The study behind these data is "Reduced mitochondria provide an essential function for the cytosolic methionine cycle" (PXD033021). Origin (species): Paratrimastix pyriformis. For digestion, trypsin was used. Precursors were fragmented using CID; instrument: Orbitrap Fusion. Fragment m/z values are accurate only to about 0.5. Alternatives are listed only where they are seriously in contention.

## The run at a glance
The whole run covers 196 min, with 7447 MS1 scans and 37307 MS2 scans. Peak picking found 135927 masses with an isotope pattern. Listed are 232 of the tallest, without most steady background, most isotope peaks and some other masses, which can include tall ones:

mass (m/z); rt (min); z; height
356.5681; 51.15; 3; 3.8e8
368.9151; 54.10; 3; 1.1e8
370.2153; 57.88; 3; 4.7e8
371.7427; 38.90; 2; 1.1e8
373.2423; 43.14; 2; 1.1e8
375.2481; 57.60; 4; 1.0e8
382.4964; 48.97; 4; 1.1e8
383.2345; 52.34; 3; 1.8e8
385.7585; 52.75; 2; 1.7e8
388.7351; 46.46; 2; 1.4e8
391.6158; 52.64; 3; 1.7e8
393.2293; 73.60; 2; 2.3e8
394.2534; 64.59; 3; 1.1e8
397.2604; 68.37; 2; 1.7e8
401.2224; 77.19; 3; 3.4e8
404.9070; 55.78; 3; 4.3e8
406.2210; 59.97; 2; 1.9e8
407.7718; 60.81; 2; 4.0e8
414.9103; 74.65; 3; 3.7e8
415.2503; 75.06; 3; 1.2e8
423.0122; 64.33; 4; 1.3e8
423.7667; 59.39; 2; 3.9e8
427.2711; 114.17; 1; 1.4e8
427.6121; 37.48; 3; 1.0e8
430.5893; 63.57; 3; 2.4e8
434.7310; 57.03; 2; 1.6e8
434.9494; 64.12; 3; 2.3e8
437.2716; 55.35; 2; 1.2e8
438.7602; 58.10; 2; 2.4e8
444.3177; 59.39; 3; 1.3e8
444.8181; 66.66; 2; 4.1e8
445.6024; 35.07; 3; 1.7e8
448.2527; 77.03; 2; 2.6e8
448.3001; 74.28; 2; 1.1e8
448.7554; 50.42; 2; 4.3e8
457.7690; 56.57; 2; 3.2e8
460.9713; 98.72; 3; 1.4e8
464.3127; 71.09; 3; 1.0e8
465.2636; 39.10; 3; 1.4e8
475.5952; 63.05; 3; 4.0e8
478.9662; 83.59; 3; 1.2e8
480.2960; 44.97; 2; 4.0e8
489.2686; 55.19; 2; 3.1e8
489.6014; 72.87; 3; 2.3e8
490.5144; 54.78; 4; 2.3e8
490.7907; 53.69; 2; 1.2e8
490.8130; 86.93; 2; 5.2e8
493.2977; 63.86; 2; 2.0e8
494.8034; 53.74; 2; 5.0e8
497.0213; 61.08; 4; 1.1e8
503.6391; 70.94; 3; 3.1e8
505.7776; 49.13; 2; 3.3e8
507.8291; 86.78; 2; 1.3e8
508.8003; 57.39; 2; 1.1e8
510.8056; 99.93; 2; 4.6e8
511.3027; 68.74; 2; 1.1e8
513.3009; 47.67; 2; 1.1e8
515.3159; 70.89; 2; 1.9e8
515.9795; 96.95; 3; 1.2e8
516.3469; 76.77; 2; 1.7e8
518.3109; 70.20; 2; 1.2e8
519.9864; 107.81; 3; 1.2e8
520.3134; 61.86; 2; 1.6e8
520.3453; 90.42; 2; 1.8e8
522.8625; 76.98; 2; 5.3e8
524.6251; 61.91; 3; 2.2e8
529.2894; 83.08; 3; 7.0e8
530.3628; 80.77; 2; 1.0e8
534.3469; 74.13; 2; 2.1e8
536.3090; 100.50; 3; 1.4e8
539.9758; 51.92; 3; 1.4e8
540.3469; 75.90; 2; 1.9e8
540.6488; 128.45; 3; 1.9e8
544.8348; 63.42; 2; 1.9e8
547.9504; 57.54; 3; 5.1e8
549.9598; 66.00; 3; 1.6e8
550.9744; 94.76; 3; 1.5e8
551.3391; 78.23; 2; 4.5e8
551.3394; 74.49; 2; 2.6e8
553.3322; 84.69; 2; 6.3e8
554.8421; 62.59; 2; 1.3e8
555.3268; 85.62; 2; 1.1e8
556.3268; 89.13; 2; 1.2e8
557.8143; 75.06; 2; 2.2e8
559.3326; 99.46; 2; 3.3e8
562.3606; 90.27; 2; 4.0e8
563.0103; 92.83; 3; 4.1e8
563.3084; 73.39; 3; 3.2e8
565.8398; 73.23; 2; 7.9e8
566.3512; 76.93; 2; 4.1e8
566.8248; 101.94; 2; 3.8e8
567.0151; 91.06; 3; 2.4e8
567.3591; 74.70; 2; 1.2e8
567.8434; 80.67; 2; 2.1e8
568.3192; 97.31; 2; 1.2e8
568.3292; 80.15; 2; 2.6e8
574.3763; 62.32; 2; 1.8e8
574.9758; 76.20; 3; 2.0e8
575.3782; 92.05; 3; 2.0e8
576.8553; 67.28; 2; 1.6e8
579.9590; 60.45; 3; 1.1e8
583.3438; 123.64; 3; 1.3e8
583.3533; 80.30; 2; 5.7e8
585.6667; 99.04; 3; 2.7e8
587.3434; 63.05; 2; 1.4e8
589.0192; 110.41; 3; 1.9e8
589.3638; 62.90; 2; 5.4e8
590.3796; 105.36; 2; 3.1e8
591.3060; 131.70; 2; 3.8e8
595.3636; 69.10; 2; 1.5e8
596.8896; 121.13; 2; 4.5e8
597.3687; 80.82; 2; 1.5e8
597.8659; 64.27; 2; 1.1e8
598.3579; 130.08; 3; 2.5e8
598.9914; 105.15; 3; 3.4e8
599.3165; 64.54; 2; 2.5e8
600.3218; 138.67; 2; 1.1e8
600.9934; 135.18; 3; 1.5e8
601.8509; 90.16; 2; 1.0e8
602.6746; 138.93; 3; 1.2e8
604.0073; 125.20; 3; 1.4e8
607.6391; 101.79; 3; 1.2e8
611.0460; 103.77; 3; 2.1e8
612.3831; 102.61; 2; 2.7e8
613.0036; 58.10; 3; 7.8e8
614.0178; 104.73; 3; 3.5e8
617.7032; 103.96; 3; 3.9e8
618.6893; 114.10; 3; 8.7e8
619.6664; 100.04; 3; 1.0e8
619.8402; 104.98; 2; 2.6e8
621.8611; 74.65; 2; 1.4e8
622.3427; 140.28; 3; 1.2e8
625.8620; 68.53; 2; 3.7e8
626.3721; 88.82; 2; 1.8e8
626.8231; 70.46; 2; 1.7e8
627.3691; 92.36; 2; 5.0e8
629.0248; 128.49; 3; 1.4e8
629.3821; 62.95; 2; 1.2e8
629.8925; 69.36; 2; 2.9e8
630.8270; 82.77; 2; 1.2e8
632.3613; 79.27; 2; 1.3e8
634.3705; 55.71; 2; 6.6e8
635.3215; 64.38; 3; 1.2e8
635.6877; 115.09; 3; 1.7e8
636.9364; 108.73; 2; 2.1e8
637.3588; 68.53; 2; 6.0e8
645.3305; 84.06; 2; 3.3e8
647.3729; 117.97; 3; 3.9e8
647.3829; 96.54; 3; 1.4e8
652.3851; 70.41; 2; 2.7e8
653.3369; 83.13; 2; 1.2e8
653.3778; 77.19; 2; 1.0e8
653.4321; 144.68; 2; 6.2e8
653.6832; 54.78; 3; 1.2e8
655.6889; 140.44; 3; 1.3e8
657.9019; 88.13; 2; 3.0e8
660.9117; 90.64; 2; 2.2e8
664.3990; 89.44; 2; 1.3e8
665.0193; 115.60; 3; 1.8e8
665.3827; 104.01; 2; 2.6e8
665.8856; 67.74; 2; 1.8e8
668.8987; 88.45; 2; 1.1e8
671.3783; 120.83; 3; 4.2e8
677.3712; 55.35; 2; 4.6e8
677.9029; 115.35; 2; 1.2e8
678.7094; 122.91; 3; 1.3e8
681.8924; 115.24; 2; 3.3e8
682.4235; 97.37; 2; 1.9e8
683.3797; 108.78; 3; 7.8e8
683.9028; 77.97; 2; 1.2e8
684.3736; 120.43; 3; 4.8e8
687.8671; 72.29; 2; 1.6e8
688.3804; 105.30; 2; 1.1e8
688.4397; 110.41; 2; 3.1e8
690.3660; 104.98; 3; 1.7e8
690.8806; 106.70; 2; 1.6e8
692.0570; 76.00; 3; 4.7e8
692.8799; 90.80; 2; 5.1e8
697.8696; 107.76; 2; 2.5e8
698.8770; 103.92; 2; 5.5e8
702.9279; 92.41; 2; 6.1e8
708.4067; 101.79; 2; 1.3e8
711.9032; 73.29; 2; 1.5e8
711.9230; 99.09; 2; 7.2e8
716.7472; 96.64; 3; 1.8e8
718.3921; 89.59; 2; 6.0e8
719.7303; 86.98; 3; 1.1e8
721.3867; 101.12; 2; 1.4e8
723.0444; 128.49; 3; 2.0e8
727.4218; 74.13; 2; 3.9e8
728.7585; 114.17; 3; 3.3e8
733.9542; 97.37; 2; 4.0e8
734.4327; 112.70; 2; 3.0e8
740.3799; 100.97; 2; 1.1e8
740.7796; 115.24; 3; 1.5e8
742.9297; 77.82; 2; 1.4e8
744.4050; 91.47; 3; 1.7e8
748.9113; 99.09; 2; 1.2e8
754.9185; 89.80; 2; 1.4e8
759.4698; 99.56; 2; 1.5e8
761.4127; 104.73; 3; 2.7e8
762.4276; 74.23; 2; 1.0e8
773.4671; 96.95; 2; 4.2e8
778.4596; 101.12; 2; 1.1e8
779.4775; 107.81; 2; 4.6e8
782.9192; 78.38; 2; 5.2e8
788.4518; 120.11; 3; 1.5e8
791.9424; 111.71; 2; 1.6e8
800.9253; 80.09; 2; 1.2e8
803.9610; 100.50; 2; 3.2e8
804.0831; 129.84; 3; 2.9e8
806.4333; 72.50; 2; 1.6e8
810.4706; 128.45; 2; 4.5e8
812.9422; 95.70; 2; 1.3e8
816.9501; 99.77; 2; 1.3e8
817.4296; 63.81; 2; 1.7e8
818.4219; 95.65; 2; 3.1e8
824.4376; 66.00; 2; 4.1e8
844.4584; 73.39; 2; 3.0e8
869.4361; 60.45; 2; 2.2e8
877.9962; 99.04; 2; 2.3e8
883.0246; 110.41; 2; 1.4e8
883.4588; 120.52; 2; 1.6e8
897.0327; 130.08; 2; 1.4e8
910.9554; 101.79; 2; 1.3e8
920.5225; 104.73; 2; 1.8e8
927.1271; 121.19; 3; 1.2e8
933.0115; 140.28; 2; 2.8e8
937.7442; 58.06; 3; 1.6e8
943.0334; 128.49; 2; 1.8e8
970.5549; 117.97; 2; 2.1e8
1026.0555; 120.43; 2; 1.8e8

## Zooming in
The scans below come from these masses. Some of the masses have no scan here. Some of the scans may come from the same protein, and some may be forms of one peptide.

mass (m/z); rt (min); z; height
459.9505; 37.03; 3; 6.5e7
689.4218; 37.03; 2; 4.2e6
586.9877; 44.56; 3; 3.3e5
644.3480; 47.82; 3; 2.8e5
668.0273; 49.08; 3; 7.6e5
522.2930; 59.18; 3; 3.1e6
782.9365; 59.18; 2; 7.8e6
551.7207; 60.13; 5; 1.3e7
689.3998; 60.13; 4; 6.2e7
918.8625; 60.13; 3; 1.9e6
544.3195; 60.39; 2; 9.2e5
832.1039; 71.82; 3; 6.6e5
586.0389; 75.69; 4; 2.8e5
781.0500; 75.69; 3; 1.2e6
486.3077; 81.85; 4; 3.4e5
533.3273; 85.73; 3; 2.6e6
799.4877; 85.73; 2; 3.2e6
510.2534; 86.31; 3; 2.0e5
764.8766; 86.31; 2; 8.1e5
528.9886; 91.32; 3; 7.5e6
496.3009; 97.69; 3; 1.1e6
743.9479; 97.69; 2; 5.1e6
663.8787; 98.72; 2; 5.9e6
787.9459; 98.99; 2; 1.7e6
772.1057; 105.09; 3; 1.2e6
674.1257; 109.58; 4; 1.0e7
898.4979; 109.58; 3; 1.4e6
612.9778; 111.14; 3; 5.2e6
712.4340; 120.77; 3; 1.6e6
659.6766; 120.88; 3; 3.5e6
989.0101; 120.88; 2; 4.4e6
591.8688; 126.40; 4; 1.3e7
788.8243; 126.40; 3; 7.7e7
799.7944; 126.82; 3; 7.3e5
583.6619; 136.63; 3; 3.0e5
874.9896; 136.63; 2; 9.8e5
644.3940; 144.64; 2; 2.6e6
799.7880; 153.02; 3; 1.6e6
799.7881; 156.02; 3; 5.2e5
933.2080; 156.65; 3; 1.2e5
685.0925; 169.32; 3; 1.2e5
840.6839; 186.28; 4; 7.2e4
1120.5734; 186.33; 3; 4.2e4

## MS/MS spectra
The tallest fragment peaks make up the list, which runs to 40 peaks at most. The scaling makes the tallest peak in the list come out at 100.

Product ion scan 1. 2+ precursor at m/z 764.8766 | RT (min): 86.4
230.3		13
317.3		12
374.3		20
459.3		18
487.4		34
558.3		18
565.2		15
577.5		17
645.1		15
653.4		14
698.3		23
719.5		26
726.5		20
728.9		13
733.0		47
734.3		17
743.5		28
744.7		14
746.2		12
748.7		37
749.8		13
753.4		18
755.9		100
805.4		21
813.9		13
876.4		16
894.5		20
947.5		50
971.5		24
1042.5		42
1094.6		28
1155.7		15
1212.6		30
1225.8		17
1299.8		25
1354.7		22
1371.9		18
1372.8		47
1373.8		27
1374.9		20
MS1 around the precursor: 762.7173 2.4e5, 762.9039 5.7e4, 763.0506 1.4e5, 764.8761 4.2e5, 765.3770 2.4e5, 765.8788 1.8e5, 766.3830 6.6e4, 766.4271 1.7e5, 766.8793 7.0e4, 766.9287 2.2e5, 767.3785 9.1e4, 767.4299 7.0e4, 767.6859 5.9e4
Peptide candidates:
  [+229.1629]-SGIASC[+57.0215]AAFMER, probability 99%
Fragment ions: 317.3 is b1+; 374.3 is b2+; 459.3 is a3+; 487.4 is b3+; 558.3 is b4+; 565.2 is y4-NH3+; 653.4 is y5+; 755.9 is parent-H2O++; 805.4 is b6+; 876.4 is b7+; 947.5 is b8+; 971.5 is y8+; 1042.5 is y9+; 1094.6 is b9+; 1155.7 is y10+; 1212.6 is y11+; 1354.7 is b11+

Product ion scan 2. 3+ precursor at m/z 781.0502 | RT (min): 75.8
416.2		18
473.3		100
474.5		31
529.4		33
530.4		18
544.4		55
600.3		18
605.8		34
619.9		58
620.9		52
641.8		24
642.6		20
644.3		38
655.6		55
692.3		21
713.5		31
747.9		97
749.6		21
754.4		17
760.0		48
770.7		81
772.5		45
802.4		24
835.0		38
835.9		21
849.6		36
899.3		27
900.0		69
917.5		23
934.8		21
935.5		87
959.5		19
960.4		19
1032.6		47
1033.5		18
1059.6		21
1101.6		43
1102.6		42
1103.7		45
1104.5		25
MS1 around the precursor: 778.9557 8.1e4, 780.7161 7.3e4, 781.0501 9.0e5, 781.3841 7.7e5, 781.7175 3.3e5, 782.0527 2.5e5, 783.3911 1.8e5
Peptide candidates:
  [+229.1629]-C[+57.0215]PDIENTPAGPPQYHM[+15.9949]LR, probability 90%
Fragment ions: 529.4 is y8++; 641.8 is y11++; 692.3 is y12++; 749.6 is y13++; 1059.6 is b7+

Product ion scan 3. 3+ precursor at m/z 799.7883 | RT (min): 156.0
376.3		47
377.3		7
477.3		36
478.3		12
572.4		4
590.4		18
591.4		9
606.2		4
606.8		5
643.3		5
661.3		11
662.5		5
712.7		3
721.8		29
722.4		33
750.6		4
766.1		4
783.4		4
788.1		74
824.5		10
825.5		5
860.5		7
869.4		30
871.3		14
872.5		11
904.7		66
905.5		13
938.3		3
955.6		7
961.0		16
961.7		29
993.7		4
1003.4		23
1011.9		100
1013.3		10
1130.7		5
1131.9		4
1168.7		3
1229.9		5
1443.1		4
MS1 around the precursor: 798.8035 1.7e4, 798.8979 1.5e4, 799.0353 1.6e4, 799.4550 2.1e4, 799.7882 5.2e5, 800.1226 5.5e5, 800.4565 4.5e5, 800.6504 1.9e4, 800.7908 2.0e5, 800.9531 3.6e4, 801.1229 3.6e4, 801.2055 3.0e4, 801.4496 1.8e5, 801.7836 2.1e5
Peptide candidates:
  [+229.1629]-VVNTN[+0.9840]ITGTVNVMYALTK[+229.1629], probability 65%
  [+229.1629]-VVN[+0.9840]TNITGTVNVMYALTK[+229.1629], probability 30%
Fragment ions, taking the likeliest candidate: 376.3 is y1+; 377.3 is y1+ iso1; 477.3 is y2+; 478.3 is y2+ iso1; 572.4 is y3-H2O+; 590.4 is y3+; 591.4 is y3+ iso1; 643.3 is b4+; 661.3 is y4+; 662.5 is y4+ iso1; 721.8 is b12++; 824.5 is y5+; 825.5 is y5+ iso1; 904.7 is b15++; 955.6 is y6+; 961.0 is b16++; 1011.9 is b17++; 1130.7 is b9+; 1131.9 is b9+ iso1; 1168.7 is y8+; 1229.9 is b10+

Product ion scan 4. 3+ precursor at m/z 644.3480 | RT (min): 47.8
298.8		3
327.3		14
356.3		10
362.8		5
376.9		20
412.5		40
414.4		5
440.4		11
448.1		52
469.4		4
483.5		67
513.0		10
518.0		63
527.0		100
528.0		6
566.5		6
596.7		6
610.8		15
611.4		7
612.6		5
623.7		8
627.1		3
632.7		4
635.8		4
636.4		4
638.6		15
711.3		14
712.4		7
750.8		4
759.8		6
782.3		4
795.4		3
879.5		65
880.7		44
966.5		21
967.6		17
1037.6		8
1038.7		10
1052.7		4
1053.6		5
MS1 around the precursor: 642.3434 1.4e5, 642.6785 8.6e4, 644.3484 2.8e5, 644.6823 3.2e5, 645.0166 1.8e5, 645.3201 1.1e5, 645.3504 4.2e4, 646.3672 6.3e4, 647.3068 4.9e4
Peptide candidates:
  [+229.1629]-ATGHGVAAASPAPAEAPAR, probability 99%
Fragment ions: 327.3 is b5++; 356.3 is y7++; 376.9 is b6++; 412.5 is b7++; 414.4 is y4+; 440.4 is y9++; 448.1 is b8++; 483.5 is b9++; 518.0 is b10-H2O++; 527.0 is b10++; 566.5 is b11-H2O++; 610.8 is b12++; 638.6 is parent-H2O+++; 711.3 is y7+; 712.4 is y7+ iso1; 759.8 is b15++; 782.3 is y8+; 879.5 is y9+; 966.5 is y10+; 1037.6 is y11+; 1052.7 is b10+

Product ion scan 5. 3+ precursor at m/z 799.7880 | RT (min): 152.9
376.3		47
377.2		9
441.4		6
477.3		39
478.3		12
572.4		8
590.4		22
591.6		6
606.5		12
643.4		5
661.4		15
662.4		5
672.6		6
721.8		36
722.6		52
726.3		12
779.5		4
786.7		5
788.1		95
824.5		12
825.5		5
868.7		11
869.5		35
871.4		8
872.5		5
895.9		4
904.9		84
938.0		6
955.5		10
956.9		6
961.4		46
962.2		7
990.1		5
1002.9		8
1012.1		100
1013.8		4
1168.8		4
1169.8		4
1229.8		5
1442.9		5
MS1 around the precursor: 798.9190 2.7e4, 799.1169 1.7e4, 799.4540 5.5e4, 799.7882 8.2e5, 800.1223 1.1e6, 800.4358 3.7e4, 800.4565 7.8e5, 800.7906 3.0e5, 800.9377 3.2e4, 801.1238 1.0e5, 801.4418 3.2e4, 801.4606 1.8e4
Peptide candidates:
  [+229.1629]-VVNTN[+0.9840]ITGTVNVMYALTK[+229.1629], probability 55%
  [+229.1629]-VVN[+0.9840]TNITGTVNVMYALTK[+229.1629], probability 30%
  [+229.1629]-VVNTNITGTVN[+0.9840]VMYALTK[+229.1629], probability 5%
Fragment ions, taking the likeliest candidate: 376.3 is y1+; 377.2 is y1+ iso1; 477.3 is y2+; 478.3 is y2+ iso1; 572.4 is y3-H2O+; 590.4 is y3+; 606.5 is b10-H2O++; 643.4 is b4+; 661.4 is y4+; 662.4 is y4+ iso1; 672.6 is b11++; 721.8 is b12++; 824.5 is y5+; 825.5 is y5+ iso1; 871.4 is b6+; 872.5 is b6+ iso1; 904.9 is b15++; 955.5 is y6+; 961.4 is b16++; 1002.9 is b17-H2O++ or b17-NH3++; 1168.8 is y8+; 1229.8 is b10+; 1442.9 is b12+

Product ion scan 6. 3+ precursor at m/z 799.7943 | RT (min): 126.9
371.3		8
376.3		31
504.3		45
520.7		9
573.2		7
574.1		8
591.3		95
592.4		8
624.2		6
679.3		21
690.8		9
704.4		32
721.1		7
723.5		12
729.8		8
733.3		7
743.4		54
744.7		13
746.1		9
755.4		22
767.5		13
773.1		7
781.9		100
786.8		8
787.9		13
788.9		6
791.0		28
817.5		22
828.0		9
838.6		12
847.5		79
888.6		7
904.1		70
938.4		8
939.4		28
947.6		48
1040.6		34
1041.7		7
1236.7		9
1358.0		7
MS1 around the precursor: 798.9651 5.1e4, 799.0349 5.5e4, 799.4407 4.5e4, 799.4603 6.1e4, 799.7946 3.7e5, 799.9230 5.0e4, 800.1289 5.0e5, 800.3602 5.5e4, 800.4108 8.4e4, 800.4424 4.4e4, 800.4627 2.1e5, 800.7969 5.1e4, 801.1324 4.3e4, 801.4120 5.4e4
Peptide candidates:
  [+229.1629]-STDPLPVTPVGDTALLSQK[+229.1629], probability 99%
Fragment ions: 376.3 is y1+; 504.3 is y2+; 520.7 is b8++; 591.3 is y3+; 592.4 is y3+ iso1; 679.3 is y11++; 704.4 is y4+; 721.1 is y12-H2O++; 729.8 is y12++; 743.4 is b5+; 755.4 is b13++; 781.9 is b14-H2O++; 791.0 is b14++; 817.5 is y5+; 828.0 is y14++; 838.6 is b15-H2O++; 847.5 is b15++; 888.6 is y6+; 904.1 is b16++; 938.4 is b17-H2O++; 939.4 is b7+; 947.6 is b17++; 1040.6 is b8+; 1041.7 is b8+ iso1; 1236.7 is b10+; 1358.0 is y11+

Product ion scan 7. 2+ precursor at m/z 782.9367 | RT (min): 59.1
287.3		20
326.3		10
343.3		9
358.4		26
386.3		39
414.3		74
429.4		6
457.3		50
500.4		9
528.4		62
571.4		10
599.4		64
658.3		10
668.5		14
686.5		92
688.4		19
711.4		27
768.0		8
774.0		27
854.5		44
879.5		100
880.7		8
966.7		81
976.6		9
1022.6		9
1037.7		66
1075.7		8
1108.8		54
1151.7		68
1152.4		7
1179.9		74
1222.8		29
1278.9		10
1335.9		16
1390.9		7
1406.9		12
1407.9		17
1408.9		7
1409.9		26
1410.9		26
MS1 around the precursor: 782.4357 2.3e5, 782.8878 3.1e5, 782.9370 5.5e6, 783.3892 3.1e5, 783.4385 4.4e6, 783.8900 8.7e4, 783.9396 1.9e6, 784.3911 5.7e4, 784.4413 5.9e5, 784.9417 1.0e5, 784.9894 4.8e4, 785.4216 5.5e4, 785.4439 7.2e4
Relative to scan 4, this peptide measures about 366.16 Da lighter. The peaks in common include that scan's y4+, y7+, y9+, y10+ and y11+. Moved by the same mass: that scan's b10+ to 686.5 (b6+ here).
Peptide candidates:
  [+229.1629]-GVAAASPAPAEAPAR, probability 99%
Fragment ions: 287.3 is b1+; 326.3 is y3-NH3+; 343.3 is y3+; 358.4 is a2+; 386.3 is b2+; 414.3 is y4+; 429.4 is a3+; 457.3 is b3+; 500.4 is a4+; 528.4 is b4+; 571.4 is a5+; 599.4 is b5+; 658.3 is a6+; 668.5 is b6-H2O+; 686.5 is b6+; 711.4 is y7+; 774.0 is parent-H2O++; 854.5 is b8+; 879.5 is y9+; 966.7 is y10+; 1022.6 is b10+; 1037.7 is y11+; 1108.8 is y12+; 1151.7 is b11+; 1179.9 is y13+; 1222.8 is b12+; 1278.9 is y14+; 1390.9 is b14+

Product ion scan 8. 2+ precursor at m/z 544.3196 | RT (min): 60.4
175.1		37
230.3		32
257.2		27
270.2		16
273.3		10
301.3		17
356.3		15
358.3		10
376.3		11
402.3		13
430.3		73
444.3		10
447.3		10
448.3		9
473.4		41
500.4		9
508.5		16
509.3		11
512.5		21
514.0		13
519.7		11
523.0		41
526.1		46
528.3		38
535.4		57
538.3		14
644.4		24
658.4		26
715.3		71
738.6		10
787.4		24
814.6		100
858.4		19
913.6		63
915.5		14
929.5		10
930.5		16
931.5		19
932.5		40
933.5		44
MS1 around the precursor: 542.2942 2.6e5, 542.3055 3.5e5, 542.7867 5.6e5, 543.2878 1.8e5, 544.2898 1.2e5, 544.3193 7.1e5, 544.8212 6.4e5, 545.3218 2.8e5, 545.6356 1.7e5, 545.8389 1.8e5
Peptide candidates:
  [+229.1629]-AEDVAVVR, probability 99%
Fragment ions: 175.1 is y1+; 257.2 is y2-NH3+; 273.3 is a1+; 301.3 is b1+; 356.3 is y3-NH3+; 402.3 is a2+; 430.3 is b2+; 444.3 is y4+; 535.4 is parent-H2O++; 644.4 is b4+; 658.4 is y6+; 715.3 is b5+; 787.4 is y7+; 913.6 is b7+

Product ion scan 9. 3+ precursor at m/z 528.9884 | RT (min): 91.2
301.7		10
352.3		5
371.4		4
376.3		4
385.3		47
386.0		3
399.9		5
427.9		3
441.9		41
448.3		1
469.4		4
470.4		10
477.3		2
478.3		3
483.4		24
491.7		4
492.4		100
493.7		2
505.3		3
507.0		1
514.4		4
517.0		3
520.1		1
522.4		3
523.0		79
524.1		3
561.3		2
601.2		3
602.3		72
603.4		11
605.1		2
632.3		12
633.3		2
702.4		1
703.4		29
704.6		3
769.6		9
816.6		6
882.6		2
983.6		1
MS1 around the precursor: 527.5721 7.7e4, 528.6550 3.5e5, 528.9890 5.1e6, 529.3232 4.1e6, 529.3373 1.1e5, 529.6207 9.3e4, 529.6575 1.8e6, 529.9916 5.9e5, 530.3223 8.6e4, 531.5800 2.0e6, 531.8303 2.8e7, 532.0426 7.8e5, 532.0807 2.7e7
Peptide candidates:
  [+229.1629]-FAIAHLTPEK[+229.1629], probability 99%
Fragment ions: 301.7 is y3++; 352.3 is y4++; 376.3 is y1+; 385.3 is b5++; 399.9 is y5-H2O++; 441.9 is b6++; 448.3 is b2+; 483.4 is b7-H2O++; 492.4 is b7++; 505.3 is y2+; 523.0 is parent-H2O+++; 561.3 is b3+; 602.3 is y3+; 603.4 is y3+ iso1; 632.3 is b4+; 633.3 is b4+ iso1; 703.4 is y4+; 704.6 is y4+ iso1; 769.6 is b5+; 816.6 is y5+; 882.6 is b6+; 983.6 is b7+

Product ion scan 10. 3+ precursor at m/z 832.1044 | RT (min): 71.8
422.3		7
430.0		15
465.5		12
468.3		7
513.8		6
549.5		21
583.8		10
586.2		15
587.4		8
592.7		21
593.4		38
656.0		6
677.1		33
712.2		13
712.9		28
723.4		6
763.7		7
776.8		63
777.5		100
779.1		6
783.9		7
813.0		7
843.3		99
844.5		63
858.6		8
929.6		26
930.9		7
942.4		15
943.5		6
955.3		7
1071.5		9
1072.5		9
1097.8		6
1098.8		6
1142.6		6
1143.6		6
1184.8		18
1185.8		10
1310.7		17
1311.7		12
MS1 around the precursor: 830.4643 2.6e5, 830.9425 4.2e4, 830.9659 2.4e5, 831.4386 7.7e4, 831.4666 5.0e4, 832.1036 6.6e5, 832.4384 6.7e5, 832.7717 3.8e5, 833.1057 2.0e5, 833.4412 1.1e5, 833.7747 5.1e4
Peptide candidates:
  [+229.1629]-K[+229.1629]AAEAPASPAAEVPC[+57.0215]PGC[+57.0215]PR, probability 99%
Fragment ions: 422.3 is y7++; 430.0 is b4++; 465.5 is b5++; 513.8 is b6++; 549.5 is b7++; 586.2 is y5+; 593.4 is b8++; 656.0 is y12++; 677.1 is b10++; 712.9 is b11++; 776.8 is b12++; 843.3 is y7+; 858.6 is b4+; 929.6 is b5+; 942.4 is y8+; 943.5 is y8+ iso1; 955.3 is b15++; 1071.5 is y9+; 1097.8 is b7+; 1142.6 is y10+; 1184.8 is b8+; 1185.8 is b8+ iso1; 1310.7 is y12+; 1311.7 is y12+ iso1

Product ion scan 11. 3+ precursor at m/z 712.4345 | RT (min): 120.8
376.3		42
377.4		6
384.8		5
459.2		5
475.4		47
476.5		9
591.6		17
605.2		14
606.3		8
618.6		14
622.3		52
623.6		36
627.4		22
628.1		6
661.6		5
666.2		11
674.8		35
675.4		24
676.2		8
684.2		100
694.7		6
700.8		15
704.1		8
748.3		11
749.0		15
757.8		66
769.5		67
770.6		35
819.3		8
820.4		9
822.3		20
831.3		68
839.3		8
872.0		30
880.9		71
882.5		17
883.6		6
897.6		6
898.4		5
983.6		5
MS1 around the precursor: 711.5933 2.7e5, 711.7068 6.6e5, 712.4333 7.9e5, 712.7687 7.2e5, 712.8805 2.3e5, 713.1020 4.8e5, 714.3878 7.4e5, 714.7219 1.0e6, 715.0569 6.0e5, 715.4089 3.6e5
Peptide candidates:
  TK[+229.1629]PLVEGPTTLFFVK[+229.1629], probability 99%
Fragment ions: 376.3 is y1+; 377.4 is y1+ iso1; 384.8 is b5++; 459.2 is b2+; 475.4 is y2+; 476.5 is y2+ iso1; 591.6 is y8++; 605.2 is y3-NH3+; 618.6 is b10-H2O++; 622.3 is y3+; 627.4 is b10++; 684.2 is b11++ or y10++; 748.3 is b12-H2O++; 757.8 is b12++; 769.5 is y4+; 770.6 is y4+ iso1; 822.3 is b13-H2O++ or b13-NH3++; 831.3 is b13++; 839.3 is y13++; 880.9 is b14++; 882.5 is y5+; 883.6 is y5+ iso1; 897.6 is b6+; 983.6 is y6+

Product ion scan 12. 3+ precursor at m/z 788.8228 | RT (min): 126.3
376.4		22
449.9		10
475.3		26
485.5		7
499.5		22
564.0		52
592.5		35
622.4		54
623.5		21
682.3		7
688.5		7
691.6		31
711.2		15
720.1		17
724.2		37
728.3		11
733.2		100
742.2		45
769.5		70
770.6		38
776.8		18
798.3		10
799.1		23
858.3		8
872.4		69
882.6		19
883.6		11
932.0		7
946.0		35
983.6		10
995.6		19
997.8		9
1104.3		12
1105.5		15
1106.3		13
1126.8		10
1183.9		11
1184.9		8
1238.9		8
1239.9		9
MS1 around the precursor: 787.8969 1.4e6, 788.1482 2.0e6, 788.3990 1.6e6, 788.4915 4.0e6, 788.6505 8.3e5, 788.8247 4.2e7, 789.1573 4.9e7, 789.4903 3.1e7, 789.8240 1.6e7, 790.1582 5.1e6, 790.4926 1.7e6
Relative to scan 11, the neutral mass is about 229.16 Da heavier. Shared peaks include that scan's y1+, y2+, y3+, y4+, y5+ and y6+. Shifted by that mass, divided by the ion's charge: that scan's b2+ to 688.5, b5++ to 499.5, b6+ to 1126.8, b10++ to 742.2, b12++ to 872.4.
Peptide candidates:
  [+229.1629]-TK[+229.1629]PLVEGPTTLFFVK[+229.1629], probability 99%
Fragment ions: 376.4 is y1+; 449.9 is b4++; 475.3 is y2+; 499.5 is b5++; 564.0 is b6++; 592.5 is b7++; 622.4 is y3+; 623.5 is y3+ iso1; 682.3 is b9-H2O++; 688.5 is b2+; 691.6 is b9++; 742.2 is b10++; 769.5 is y4+; 770.6 is y4+ iso1; 872.4 is b12++; 882.6 is y5+; 883.6 is y5+ iso1; 946.0 is b13++; 983.6 is y6+; 997.8 is b5+; 1126.8 is b6+; 1183.9 is b7+; 1184.9 is b7+ iso1

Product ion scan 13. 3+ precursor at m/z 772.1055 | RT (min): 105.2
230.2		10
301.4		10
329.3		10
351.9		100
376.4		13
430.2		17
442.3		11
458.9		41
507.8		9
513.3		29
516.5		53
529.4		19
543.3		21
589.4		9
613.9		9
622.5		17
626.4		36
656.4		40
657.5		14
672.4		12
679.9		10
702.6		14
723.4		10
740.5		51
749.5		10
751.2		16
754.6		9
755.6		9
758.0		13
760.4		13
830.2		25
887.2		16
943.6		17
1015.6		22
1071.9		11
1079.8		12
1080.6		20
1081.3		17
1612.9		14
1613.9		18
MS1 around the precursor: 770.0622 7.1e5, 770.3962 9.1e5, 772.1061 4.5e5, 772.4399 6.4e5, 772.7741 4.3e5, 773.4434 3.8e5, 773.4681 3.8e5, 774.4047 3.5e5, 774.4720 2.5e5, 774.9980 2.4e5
Peptide candidates:
  [+229.1629]-AELILTSNPDDVDGIRK[+229.1629], probability 99%
Fragment ions: 301.4 is b1+; 351.9 is y4++; 376.4 is y1+; 430.2 is b2+; 458.9 is y6++; 516.5 is y7++; 543.3 is b3+; 622.5 is y9++; 656.4 is b4+; 657.5 is b4+ iso1; 672.4 is y16+++; 702.6 is y4+; 723.4 is y11++; 740.5 is b12-H2O++; 749.5 is b12++; 830.2 is y13++; 1071.9 is b8+; 1612.9 is b13+

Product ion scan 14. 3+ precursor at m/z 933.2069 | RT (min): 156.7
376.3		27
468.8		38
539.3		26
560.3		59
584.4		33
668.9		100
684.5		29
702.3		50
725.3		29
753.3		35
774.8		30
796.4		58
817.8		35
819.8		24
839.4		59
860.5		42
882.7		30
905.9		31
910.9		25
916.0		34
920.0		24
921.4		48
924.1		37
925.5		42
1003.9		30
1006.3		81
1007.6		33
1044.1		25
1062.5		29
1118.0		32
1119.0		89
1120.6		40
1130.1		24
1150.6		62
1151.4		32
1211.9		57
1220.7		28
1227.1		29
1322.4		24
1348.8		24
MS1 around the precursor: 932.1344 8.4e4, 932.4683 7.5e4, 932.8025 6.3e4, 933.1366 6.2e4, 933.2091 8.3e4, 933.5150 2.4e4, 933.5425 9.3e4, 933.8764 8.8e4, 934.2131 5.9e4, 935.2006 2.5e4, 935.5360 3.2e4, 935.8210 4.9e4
Peptide candidates:
  [+229.1629]-QLIVIEPQWLVEIAPHYYK[+229.1629], probability 99%
Fragment ions: 376.3 is y1+; 468.8 is y5++; 539.3 is y2+; 584.4 is b3+; 668.9 is b9++; 684.5 is y3-H2O+; 702.3 is y3+; 725.3 is b10++; 774.8 is b11++; 796.4 is b5+; 839.4 is y4+; 925.5 is b6+; 1007.6 is y6+; 1120.6 is y7+; 1130.1 is b17++; 1150.6 is b8+; 1211.9 is b18++; 1220.7 is y18++; 1348.8 is y9+

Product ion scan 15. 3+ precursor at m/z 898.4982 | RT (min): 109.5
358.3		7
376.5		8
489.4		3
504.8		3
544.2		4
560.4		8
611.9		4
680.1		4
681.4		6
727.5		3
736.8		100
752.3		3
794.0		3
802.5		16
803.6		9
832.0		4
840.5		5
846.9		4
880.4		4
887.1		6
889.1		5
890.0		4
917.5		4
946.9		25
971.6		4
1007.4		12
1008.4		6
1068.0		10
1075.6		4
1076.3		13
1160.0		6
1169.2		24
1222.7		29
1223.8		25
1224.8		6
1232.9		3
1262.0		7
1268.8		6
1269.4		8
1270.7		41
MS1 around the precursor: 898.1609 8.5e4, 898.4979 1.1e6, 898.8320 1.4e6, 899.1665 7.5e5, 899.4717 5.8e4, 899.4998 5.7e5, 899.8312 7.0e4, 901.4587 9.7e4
Peptide candidates:
  [+229.1629]-QWHAQQVDIGIRDDLEALK[+229.1629], probability 99%
Fragment ions: 489.4 is y2+; 504.8 is b6++; 544.2 is b2+; 560.4 is y3+; 611.9 is b8++; 680.1 is y10++; 681.4 is b3+; 727.5 is y11-H2O++; 736.8 is y11++; 752.3 is b4+; 794.0 is y12++; 802.5 is y5+; 803.6 is y5+ iso1; 880.4 is b5+; 889.1 is b13++; 917.5 is y6+; 946.9 is b14++; 971.6 is y15++; 1007.4 is y16++; 1068.0 is b16++; 1075.6 is y17++; 1222.7 is b8+; 1223.8 is b8+ iso1

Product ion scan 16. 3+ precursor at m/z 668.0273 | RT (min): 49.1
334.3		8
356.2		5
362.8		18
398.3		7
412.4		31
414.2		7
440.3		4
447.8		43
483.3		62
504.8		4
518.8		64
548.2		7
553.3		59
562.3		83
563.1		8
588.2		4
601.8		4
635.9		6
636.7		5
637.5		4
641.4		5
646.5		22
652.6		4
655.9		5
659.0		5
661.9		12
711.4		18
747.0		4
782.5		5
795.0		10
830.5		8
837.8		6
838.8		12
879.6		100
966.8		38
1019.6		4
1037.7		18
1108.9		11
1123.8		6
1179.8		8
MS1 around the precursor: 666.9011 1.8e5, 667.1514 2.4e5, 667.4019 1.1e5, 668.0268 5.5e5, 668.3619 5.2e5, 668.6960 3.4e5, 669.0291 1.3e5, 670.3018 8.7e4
Relative to scan 4, this peptide measures about 71.04 Da heavier. The peaks in common include that scan's y4+, y7+, y8+, y9+, y9++, y10+ and y11+. Moved by the same mass, divided by the ion's charge: scan 4's b5++ to 362.8 (b6++ here), b6++ to 412.4 (b7++ here), b7++ to 447.8 (b8++ here), b9++ to 518.8 (b10++ here), b10+ to 1123.8 (b11+ here).
Peptide candidates:
  [+229.1629]-AATGHGVAAASPAPAEAPAR, probability 99%
Fragment ions: 334.3 is b5++; 362.8 is b6++; 412.4 is b7++; 414.2 is y4+; 440.3 is y9++; 447.8 is b8++; 483.3 is b9++ or y10++; 518.8 is b10++; 562.3 is b11++; 646.5 is b13++; 711.4 is y7+; 782.5 is y8+; 795.0 is b16++; 830.5 is b17++; 879.6 is y9+; 966.8 is y10+; 1019.6 is y11-H2O+; 1037.7 is y11+; 1108.9 is y12+; 1123.8 is b11+; 1179.8 is y13+

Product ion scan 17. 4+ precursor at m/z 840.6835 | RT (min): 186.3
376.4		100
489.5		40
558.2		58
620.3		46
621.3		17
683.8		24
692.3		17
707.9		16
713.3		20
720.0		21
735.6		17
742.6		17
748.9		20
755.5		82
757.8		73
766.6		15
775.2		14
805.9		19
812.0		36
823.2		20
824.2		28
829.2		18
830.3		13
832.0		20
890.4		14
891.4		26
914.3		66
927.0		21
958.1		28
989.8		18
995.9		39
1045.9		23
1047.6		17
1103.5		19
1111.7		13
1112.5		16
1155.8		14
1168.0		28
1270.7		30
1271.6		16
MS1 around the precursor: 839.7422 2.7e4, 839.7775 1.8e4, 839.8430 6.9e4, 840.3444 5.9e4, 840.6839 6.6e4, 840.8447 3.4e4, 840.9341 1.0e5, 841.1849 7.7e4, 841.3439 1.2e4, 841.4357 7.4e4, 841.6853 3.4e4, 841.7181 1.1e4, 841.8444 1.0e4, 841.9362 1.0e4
Peptide candidates:
  [+229.1629]-QEAPGGGAEEDPAALETQIEFVAEAMLK[+229.1629], probability 90%
Fragment ions: 376.4 is y1+; 489.5 is y2+; 558.2 is b3+; 620.3 is y3+; 621.3 is y3+ iso1; 720.0 is b13++; 755.5 is b14++; 812.0 is b15++; 891.4 is y6+; 927.0 is b17++; 1045.9 is y17++; 1047.6 is b19++; 1168.0 is y19++; 1270.7 is b23++ or b11+

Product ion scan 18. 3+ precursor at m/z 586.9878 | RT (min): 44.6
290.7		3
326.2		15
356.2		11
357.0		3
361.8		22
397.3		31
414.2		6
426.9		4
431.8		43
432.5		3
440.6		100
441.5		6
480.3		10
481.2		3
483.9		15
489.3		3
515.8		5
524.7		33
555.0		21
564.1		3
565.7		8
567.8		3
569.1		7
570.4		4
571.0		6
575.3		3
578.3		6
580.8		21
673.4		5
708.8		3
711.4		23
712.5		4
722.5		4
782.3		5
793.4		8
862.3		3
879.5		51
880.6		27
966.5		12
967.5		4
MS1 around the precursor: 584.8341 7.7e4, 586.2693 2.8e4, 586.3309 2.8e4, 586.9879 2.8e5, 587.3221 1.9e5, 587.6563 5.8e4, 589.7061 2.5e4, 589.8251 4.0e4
Against scan 4, the neutral mass is about 172.08 Da lighter. The peaks in common include that scan's y4+, y7+, y7++, y8+, y9+ and y10+. Moved by the same mass, divided by the ion's charge: that scan's b6++ to 290.7 (b4++ here), b8++ to 361.8 (b6++ here), b9++ to 397.3 (b7++ here), b12++ to 524.7 (b10++ here), b15++ to 673.4 (b13++ here).
Peptide candidates:
  [+229.1629]-GHGVAAASPAPAEAPAR, probability 99%
Fragment ions: 290.7 is b4++; 326.2 is b5++ or y3-NH3+; 356.2 is y7++; 361.8 is b6++; 397.3 is b7++; 414.2 is y4+; 440.6 is b8++ or y9++; 480.3 is b9-H2O++; 483.9 is y10++; 489.3 is b9++; 515.8 is b10-H2O++; 524.7 is b10++; 555.0 is y12++; 673.4 is b13++; 708.8 is b14++; 711.4 is y7+; 712.5 is y7+ iso1; 722.5 is b6+; 782.3 is y8+; 793.4 is b7+ or b16++; 879.5 is y9+; 880.6 is y9+ iso1; 966.5 is y10+; 967.5 is y10+ iso1

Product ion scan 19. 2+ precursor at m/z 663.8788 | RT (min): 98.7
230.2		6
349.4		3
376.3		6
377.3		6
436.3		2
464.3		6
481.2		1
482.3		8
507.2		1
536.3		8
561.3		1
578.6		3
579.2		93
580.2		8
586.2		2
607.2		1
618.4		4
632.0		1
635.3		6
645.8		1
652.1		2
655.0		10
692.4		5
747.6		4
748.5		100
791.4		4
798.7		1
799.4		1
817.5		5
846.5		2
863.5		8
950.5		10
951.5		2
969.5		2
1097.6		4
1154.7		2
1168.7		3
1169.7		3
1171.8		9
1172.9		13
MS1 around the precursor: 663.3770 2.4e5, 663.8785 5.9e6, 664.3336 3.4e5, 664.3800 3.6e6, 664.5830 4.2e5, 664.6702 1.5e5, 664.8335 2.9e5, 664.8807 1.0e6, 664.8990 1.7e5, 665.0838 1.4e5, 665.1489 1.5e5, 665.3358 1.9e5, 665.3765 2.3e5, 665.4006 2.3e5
Peptide candidates:
  [+229.1629]-FSN[+0.9840]LVC[+57.0215]K[+229.1629], probability 99%
Fragment ions: 349.4 is a1+; 376.3 is y1+; 377.3 is b1+; 464.3 is b2+; 536.3 is y2+; 561.3 is b3-H2O+; 579.2 is b3+; 580.2 is b3+ iso1; 618.4 is y3-NH3+; 635.3 is y3+; 655.0 is parent-H2O++; 692.4 is b4+; 748.5 is y4+; 791.4 is b5+; 863.5 is y5+; 950.5 is y6+

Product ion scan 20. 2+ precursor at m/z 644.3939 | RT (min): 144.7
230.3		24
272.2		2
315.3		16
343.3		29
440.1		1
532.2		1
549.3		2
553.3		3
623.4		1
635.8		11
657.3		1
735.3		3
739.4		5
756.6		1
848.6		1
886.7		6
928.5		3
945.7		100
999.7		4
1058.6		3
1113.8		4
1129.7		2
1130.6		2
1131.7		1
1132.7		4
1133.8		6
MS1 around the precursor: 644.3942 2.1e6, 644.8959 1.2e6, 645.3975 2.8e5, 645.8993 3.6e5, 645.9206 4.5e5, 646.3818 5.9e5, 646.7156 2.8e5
Peptide candidates:
  [+229.1629]-IPLWFLNR, probability 99%
Fragment ions: 315.3 is a1+; 343.3 is b1+; 553.3 is b3+; 635.8 is parent-H2O++; 735.3 is y5+; 739.4 is b4+; 886.7 is b5+; 928.5 is y7-NH3+; 945.7 is y7+; 999.7 is b6+; 1113.8 is b7+

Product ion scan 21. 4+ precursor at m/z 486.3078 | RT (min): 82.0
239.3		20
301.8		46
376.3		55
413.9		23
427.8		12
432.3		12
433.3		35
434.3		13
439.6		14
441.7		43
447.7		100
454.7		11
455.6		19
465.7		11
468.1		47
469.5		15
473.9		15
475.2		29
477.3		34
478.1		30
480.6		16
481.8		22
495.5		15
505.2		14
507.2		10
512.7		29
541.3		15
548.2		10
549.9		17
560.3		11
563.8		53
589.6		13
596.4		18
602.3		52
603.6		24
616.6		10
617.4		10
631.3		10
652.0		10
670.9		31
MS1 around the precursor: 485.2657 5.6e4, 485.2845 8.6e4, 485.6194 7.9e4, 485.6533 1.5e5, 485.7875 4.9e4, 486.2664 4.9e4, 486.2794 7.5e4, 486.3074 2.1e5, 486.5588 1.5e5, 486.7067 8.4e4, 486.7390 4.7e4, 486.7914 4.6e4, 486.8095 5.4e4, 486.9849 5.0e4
Compared with scan 9, this peptide measures about 357.26 Da heavier. Shared peaks include scan 9's y1+, y2+, y3+ and y3++. Moved by the same mass, divided by the ion's charge: scan 9's b5++ to 563.8 (b6++ here), b7++ to 670.9 (b8++ here).
Peptide candidates:
  [+229.1629]-K[+229.1629]FAIAHLTPEK[+229.1629], probability 90%
Fragment ions: 301.8 is y3++; 376.3 is y1+; 447.7 is b8+++; 477.3 is y6++; 495.5 is b5++; 505.2 is y2+; 512.7 is y7++; 563.8 is b6++; 602.3 is y3+; 670.9 is b8++

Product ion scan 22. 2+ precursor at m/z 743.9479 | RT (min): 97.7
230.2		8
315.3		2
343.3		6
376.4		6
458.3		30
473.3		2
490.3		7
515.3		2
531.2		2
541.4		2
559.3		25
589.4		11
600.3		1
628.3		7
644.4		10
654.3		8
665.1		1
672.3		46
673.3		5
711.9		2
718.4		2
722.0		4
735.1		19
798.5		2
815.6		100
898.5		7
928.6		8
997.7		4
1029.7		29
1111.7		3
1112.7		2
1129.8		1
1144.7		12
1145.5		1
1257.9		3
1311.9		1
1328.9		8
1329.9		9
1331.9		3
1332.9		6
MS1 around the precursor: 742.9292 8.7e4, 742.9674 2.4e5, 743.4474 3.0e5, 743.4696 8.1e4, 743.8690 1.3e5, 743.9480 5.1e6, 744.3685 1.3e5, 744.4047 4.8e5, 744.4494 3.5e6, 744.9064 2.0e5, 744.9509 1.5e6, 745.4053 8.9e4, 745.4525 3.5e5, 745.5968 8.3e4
Peptide candidates:
  [+229.1629]-IDTIPEVNK[+229.1629], probability 99%
Fragment ions: 315.3 is a1+; 343.3 is b1+; 376.4 is y1+; 458.3 is b2+; 473.3 is y2-NH3+; 490.3 is y2+; 515.3 is y7++; 541.4 is b3-H2O+; 559.3 is b3+; 589.4 is y3+; 644.4 is a4+; 654.3 is b4-H2O+; 672.3 is b4+; 673.3 is b4+ iso1; 735.1 is parent-H2O++; 798.5 is y5-NH3+; 815.6 is y5+; 898.5 is b6+; 928.6 is y6+; 997.7 is b7+; 1029.7 is y7+; 1111.7 is b8+; 1112.7 is b8+ iso1; 1144.7 is y8+

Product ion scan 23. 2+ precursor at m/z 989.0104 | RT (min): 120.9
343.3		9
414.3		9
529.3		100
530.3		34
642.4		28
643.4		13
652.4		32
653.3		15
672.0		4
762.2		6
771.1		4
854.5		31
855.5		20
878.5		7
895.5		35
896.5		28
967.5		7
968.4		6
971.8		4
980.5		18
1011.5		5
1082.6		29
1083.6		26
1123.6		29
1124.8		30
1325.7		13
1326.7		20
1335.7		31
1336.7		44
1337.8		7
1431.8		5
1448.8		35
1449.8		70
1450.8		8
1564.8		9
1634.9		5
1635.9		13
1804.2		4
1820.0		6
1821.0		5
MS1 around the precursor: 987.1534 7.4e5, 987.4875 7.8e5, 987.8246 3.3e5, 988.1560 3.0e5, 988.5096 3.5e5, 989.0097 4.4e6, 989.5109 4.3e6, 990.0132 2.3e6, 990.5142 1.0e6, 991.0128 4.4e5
Peptide candidates:
  [+229.1629]-LADLPDLDQDNTYVR, probability 99%
Fragment ions: 343.3 is b1+; 414.3 is b2+; 529.3 is b3+; 530.3 is b3+ iso1; 642.4 is b4+; 643.4 is b4+ iso1; 652.4 is y5+; 653.3 is y5+ iso1; 854.5 is b6+; 855.5 is b6+ iso1; 878.5 is y7-NH3+; 895.5 is y7+; 967.5 is b7+; 1082.6 is b8+; 1123.6 is y9+; 1325.7 is b10+; 1335.7 is y11+; 1431.8 is y12-NH3+; 1448.8 is y12+; 1634.9 is y14+

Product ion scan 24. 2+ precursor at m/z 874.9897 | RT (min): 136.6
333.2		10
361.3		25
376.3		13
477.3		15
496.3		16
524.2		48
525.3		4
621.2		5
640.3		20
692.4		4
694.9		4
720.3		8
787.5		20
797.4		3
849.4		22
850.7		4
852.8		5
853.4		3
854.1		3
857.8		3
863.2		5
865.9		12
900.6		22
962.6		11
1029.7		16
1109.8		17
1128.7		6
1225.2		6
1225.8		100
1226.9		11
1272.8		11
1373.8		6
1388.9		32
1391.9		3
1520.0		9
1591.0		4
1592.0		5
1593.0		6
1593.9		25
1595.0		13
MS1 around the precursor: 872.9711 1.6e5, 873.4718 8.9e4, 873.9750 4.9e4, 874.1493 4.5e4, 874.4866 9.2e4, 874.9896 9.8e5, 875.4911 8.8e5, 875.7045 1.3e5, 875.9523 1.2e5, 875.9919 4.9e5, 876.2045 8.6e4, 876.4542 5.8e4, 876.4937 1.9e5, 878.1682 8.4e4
Peptide candidates:
  [+229.1629]-MYPVELFYTK[+229.1629], probability 99%
Fragment ions: 333.2 is a1+; 361.3 is b1+; 376.3 is y1+; 477.3 is y2+; 496.3 is a2+; 524.2 is b2+; 525.3 is b2+ iso1; 621.2 is b3+; 640.3 is y3+; 692.4 is a4+; 694.9 is y9++; 720.3 is b4+; 787.5 is y4+; 849.4 is b5+; 865.9 is parent-H2O++; 900.6 is y5+; 962.6 is b6+; 1029.7 is y6+; 1109.8 is b7+; 1128.7 is y7+; 1225.8 is y8+; 1226.9 is y8+ iso1; 1272.8 is b8+; 1373.8 is b9+; 1388.9 is y9+

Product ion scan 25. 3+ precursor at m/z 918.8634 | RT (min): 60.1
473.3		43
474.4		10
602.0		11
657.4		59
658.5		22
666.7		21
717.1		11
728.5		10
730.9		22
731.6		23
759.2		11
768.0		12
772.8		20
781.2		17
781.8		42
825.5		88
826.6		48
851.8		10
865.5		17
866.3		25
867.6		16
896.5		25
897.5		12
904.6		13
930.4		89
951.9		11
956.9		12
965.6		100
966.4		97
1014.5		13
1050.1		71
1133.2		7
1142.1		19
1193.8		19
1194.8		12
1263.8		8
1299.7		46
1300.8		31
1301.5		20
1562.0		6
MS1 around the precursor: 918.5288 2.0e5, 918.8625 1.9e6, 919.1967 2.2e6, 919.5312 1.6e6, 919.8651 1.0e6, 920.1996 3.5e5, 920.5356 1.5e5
Peptide candidates:
  [+229.1629]-EK[+229.1629]K[+229.1629]EEETPAEAPAPSPK[+229.1629], probability 99%
Fragment ions: 473.3 is y2+; 474.4 is y2+ iso1; 602.0 is b4++; 657.4 is y4+; 658.5 is y4+ iso1; 666.7 is b5++; 728.5 is y5+; 730.9 is b6++; 768.0 is y13-H2O++; 781.8 is b7++; 825.5 is y6+; 826.6 is y6+ iso1; 865.5 is b9++; 896.5 is y7+; 897.5 is y7+ iso1; 930.4 is b10++; 965.6 is b11++; 1014.5 is b12++; 1142.1 is b15++; 1193.8 is y10+; 1194.8 is y10+ iso1; 1562.0 is b7+

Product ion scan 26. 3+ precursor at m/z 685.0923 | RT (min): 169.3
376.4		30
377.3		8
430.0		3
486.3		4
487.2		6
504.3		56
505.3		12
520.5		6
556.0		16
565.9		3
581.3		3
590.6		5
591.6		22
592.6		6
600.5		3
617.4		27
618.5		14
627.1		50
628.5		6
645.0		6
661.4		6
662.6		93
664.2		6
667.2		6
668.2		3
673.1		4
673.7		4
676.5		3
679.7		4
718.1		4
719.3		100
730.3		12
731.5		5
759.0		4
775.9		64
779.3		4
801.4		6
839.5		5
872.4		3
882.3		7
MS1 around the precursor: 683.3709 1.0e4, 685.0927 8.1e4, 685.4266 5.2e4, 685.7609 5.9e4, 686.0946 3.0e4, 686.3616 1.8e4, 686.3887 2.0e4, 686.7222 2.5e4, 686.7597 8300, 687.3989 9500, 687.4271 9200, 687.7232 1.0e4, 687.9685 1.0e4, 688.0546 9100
Peptide candidates:
  [+229.1629]-GLLGMLGPAAAAALLQK[+229.1629], probability 99%
Fragment ions: 376.4 is y1+; 377.3 is y1+ iso1; 504.3 is y2+; 505.3 is y2+ iso1; 556.0 is b10++; 591.6 is b11++; 617.4 is y3+; 618.5 is y3+ iso1; 627.1 is b12++; 662.6 is b13++; 719.3 is b14++; 730.3 is y4+; 731.5 is y4+ iso1; 775.9 is b15++; 801.4 is y5+; 839.5 is b16++; 872.4 is y6+

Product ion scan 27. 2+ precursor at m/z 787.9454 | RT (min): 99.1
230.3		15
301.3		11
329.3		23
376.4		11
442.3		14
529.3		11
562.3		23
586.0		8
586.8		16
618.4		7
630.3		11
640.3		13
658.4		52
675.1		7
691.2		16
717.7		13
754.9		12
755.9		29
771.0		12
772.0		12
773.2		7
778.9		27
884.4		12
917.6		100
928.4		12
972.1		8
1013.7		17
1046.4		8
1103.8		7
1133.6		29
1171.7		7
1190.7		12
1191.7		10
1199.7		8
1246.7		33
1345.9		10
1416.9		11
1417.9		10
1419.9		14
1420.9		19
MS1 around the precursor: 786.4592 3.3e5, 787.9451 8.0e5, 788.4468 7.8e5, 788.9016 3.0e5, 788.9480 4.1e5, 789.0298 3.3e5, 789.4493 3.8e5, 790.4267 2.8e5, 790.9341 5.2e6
Peptide candidates:
  [+229.1629]-VISEPEEWK[+229.1629], probability 99%
Fragment ions: 301.3 is a1+; 329.3 is b1+; 376.4 is y1+; 442.3 is b2+; 529.3 is b3+; 562.3 is y2+; 640.3 is b4-H2O+; 658.4 is b4+; 691.2 is y3+; 778.9 is parent-H2O++; 884.4 is b6+; 917.6 is y5+; 1013.7 is b7+; 1046.4 is y6+; 1133.6 is y7+; 1171.7 is a8+; 1199.7 is b8+; 1246.7 is y8+

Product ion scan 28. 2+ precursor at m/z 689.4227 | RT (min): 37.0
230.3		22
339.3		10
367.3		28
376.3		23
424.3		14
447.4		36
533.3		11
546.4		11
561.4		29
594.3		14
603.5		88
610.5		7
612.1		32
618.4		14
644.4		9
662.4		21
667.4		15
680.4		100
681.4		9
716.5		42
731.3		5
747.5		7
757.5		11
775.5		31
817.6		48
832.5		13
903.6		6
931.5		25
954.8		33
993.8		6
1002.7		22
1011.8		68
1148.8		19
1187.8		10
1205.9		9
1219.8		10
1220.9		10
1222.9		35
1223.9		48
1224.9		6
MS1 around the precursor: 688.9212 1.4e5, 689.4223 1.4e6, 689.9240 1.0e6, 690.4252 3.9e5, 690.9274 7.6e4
Peptide candidates:
  [+229.1629]-HGHTIGVAK[+229.1629], probability 99%
Fragment ions: 339.3 is a1+; 367.3 is b1+; 376.3 is y1+; 424.3 is b2+; 447.4 is y2+; 533.3 is a3+; 546.4 is y3+; 561.4 is b3+; 603.5 is y4+; 644.4 is b4-H2O+; 662.4 is b4+; 680.4 is parent-H2O++; 716.5 is y5+; 747.5 is a5+; 757.5 is b5-H2O+; 775.5 is b5+; 817.6 is y6+; 832.5 is b6+; 903.6 is a7+; 931.5 is b7+; 954.8 is y7+; 993.8 is y8-H2O+; 1002.7 is b8+; 1011.8 is y8+

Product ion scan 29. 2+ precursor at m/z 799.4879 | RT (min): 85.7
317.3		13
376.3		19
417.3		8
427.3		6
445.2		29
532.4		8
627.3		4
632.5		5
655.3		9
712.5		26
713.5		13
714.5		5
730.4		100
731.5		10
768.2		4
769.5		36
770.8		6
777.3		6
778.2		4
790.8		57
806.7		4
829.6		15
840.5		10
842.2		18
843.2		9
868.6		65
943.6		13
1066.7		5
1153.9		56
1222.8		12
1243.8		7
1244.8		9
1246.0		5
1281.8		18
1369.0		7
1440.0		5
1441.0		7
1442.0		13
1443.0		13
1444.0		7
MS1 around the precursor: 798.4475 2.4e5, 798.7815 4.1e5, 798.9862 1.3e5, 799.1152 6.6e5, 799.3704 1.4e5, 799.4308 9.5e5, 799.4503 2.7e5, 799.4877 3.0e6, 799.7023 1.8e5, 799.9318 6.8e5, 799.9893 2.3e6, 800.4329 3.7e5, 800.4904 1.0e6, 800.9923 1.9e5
Peptide candidates:
  [+229.1629]-SQPLNVPTGVK[+229.1629], probability 99%
Fragment ions: 317.3 is b1+; 376.3 is y1+; 417.3 is a2+; 427.3 is b2-H2O+; 445.2 is b2+; 532.4 is y3+; 627.3 is a4+; 632.5 is y10-H2O++; 655.3 is b4+; 712.5 is y5-H2O+; 730.4 is y5+; 731.5 is y5+ iso1; 769.5 is b5+; 790.8 is parent-H2O++; 829.6 is y6+; 840.5 is a6+; 868.6 is b6+; 943.6 is y7+; 1066.7 is b8+; 1153.9 is y9+; 1222.8 is b10+; 1281.8 is y10+

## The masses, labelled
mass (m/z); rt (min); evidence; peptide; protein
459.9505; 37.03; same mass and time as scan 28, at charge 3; [+229.1629]-HGHTIGVAK[+229.1629]; 40S ribosomal protein S18 (A0ABQ8U6V7)
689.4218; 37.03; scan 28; [+229.1629]-HGHTIGVAK[+229.1629]; 40S ribosomal protein S18 (A0ABQ8U6V7)
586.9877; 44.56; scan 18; [+229.1629]-GHGVAAASPAPAEAPAR; C2H2-type domain-containing protein (A0ABQ8UMF1)
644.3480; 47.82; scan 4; [+229.1629]-ATGHGVAAASPAPAEAPAR; C2H2-type domain-containing protein (A0ABQ8UMF1)
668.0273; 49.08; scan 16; [+229.1629]-AATGHGVAAASPAPAEAPAR; C2H2-type domain-containing protein (A0ABQ8UMF1)
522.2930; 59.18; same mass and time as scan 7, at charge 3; [+229.1629]-GVAAASPAPAEAPAR; C2H2-type domain-containing protein (A0ABQ8UMF1)
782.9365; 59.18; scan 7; [+229.1629]-GVAAASPAPAEAPAR; C2H2-type domain-containing protein (A0ABQ8UMF1)
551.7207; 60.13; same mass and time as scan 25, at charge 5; [+229.1629]-EK[+229.1629]K[+229.1629]EEETPAEAPAPSPK[+229.1629]; C2H2-type domain-containing protein (A0ABQ8UMF1)
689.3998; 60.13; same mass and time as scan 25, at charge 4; [+229.1629]-EK[+229.1629]K[+229.1629]EEETPAEAPAPSPK[+229.1629]; C2H2-type domain-containing protein (A0ABQ8UMF1)
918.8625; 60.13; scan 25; [+229.1629]-EK[+229.1629]K[+229.1629]EEETPAEAPAPSPK[+229.1629]; C2H2-type domain-containing protein (A0ABQ8UMF1)
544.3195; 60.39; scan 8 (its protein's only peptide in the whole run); [+229.1629]-AEDVAVVR; Glycylpeptide N-tetradecanoyltransferase (A0ABQ8URS0) (rests on one peptide)
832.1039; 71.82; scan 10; [+229.1629]-K[+229.1629]AAEAPASPAAEVPC[+57.0215]PGC[+57.0215]PR; C2H2-type domain-containing protein (A0ABQ8UMF1)
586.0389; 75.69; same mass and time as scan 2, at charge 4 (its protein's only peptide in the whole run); [+229.1629]-C[+57.0215]PDIENTPAGPPQYHM[+15.9949]LR; 4Fe-4S dicluster domain-containing protein (A0ABQ8UKW8) (rests on one peptide)
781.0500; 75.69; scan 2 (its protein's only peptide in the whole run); [+229.1629]-C[+57.0215]PDIENTPAGPPQYHM[+15.9949]LR; 4Fe-4S dicluster domain-containing protein (A0ABQ8UKW8) (rests on one peptide)
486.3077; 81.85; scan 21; [+229.1629]-K[+229.1629]FAIAHLTPEK[+229.1629]; C2H2-type domain-containing protein (A0ABQ8UMF1)
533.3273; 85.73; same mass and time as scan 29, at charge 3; [+229.1629]-SQPLNVPTGVK[+229.1629]; Adaptor protein complex 4 (AP-4) (A0ABQ8UIN5)
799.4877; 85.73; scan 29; [+229.1629]-SQPLNVPTGVK[+229.1629]; Adaptor protein complex 4 (AP-4) (A0ABQ8UIN5)
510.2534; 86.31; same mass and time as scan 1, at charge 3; [+229.1629]-SGIASC[+57.0215]AAFMER; Adaptor protein complex 4 (AP-4) (A0ABQ8UIN5)
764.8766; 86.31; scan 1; [+229.1629]-SGIASC[+57.0215]AAFMER; Adaptor protein complex 4 (AP-4) (A0ABQ8UIN5)
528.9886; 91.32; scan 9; [+229.1629]-FAIAHLTPEK[+229.1629]; C2H2-type domain-containing protein (A0ABQ8UMF1)
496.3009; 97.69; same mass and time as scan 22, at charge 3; [+229.1629]-IDTIPEVNK[+229.1629]; alpha-amylase (A0ABQ8U9J2)
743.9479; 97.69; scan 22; [+229.1629]-IDTIPEVNK[+229.1629]; alpha-amylase (A0ABQ8U9J2)
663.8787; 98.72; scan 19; [+229.1629]-FSN[+0.9840]LVC[+57.0215]K[+229.1629]; 40S ribosomal protein S18 (A0ABQ8U6V7)
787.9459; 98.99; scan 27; [+229.1629]-VISEPEEWK[+229.1629]; 40S ribosomal protein S18 (A0ABQ8U6V7)
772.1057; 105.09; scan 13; [+229.1629]-AELILTSNPDDVDGIRK[+229.1629]; RNA helicase (A0ABQ8UGY0)
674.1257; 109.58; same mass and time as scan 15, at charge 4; [+229.1629]-QWHAQQVDIGIRDDLEALK[+229.1629]; 40S ribosomal protein S18 (A0ABQ8U6V7)
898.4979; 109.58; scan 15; [+229.1629]-QWHAQQVDIGIRDDLEALK[+229.1629]; 40S ribosomal protein S18 (A0ABQ8U6V7)
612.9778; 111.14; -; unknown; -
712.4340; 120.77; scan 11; TK[+229.1629]PLVEGPTTLFFVK[+229.1629]; C2H2-type domain-containing protein (A0ABQ8UMF1)
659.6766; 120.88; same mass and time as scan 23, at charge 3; [+229.1629]-LADLPDLDQDNTYVR; alpha-amylase (A0ABQ8U9J2)
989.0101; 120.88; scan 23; [+229.1629]-LADLPDLDQDNTYVR; alpha-amylase (A0ABQ8U9J2)
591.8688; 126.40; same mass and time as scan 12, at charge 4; [+229.1629]-TK[+229.1629]PLVEGPTTLFFVK[+229.1629]; C2H2-type domain-containing protein (A0ABQ8UMF1)
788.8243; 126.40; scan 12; [+229.1629]-TK[+229.1629]PLVEGPTTLFFVK[+229.1629]; C2H2-type domain-containing protein (A0ABQ8UMF1)
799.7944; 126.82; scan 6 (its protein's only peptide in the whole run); [+229.1629]-STDPLPVTPVGDTALLSQK[+229.1629]; Lysosomal alpha-N-acetyl glucosaminidase (A0ABQ8US85) (rests on one peptide)
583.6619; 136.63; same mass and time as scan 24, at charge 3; [+229.1629]-MYPVELFYTK[+229.1629]; RNA helicase (A0ABQ8UGY0)
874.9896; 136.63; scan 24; [+229.1629]-MYPVELFYTK[+229.1629]; RNA helicase (A0ABQ8UGY0)
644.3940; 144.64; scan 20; [+229.1629]-IPLWFLNR; 40S ribosomal protein S18 (A0ABQ8U6V7)
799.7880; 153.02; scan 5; [+229.1629]-VVNTN[+0.9840]ITGTVNVMYALTK[+229.1629] (site uncertain); 40S ribosomal protein S18 (A0ABQ8U6V7)
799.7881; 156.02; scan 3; [+229.1629]-VVNTN[+0.9840]ITGTVNVMYALTK[+229.1629] (site uncertain); 40S ribosomal protein S18 (A0ABQ8U6V7)
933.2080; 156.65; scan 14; [+229.1629]-QLIVIEPQWLVEIAPHYYK[+229.1629]; RNA helicase (A0ABQ8UGY0)
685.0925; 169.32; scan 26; [+229.1629]-GLLGMLGPAAAAALLQK[+229.1629]; RNA helicase (A0ABQ8UGY0)
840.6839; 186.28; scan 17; [+229.1629]-QEAPGGGAEEDPAALETQIEFVAEAMLK[+229.1629]; RNA helicase (A0ABQ8UGY0)
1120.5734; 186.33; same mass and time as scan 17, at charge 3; [+229.1629]-QEAPGGGAEEDPAALETQIEFVAEAMLK[+229.1629]; RNA helicase (A0ABQ8UGY0)

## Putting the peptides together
- Scans 1 and 29: 2 peptides of Adaptor protein complex 4 (AP-4) (PAPYR_6594, A0ABQ8UIN5). These scans cover residues 499-509 and 540-551 of its 618 residues.
- Scans 3, 5, 15, 19, 20, 27 and 28: 6 peptides of 40S ribosomal protein S18 (PAPYR_10026, A0ABQ8U6V7). These scans cover residues 71-88, 96-102, 126-142, 153-171 and 198-206 of its 215 residues.
- Scans 4, 7, 9, 10, 11, 12, 16, 18, 21 and 25: 9 peptides of C2H2-type domain-containing protein (PAPYR_4384, A0ABQ8UMF1). These scans cover residues 34-48, 52-62, 153-172, 185-204 and 223-239 of its 297 residues.
- Scans 13, 14, 17, 24 and 26: 5 peptides of RNA helicase (PAPYR_7523, A0ABQ8UGY0). These scans cover residues 641-685, 928-937, 1251-1267 and 1327-1345 of its 1371 residues.
- Scans 22 and 23: 2 peptides of alpha-amylase (PAPYR_9647, A0ABQ8U9J2). These scans cover residues 176-190 and 211-219 of its 468 residues.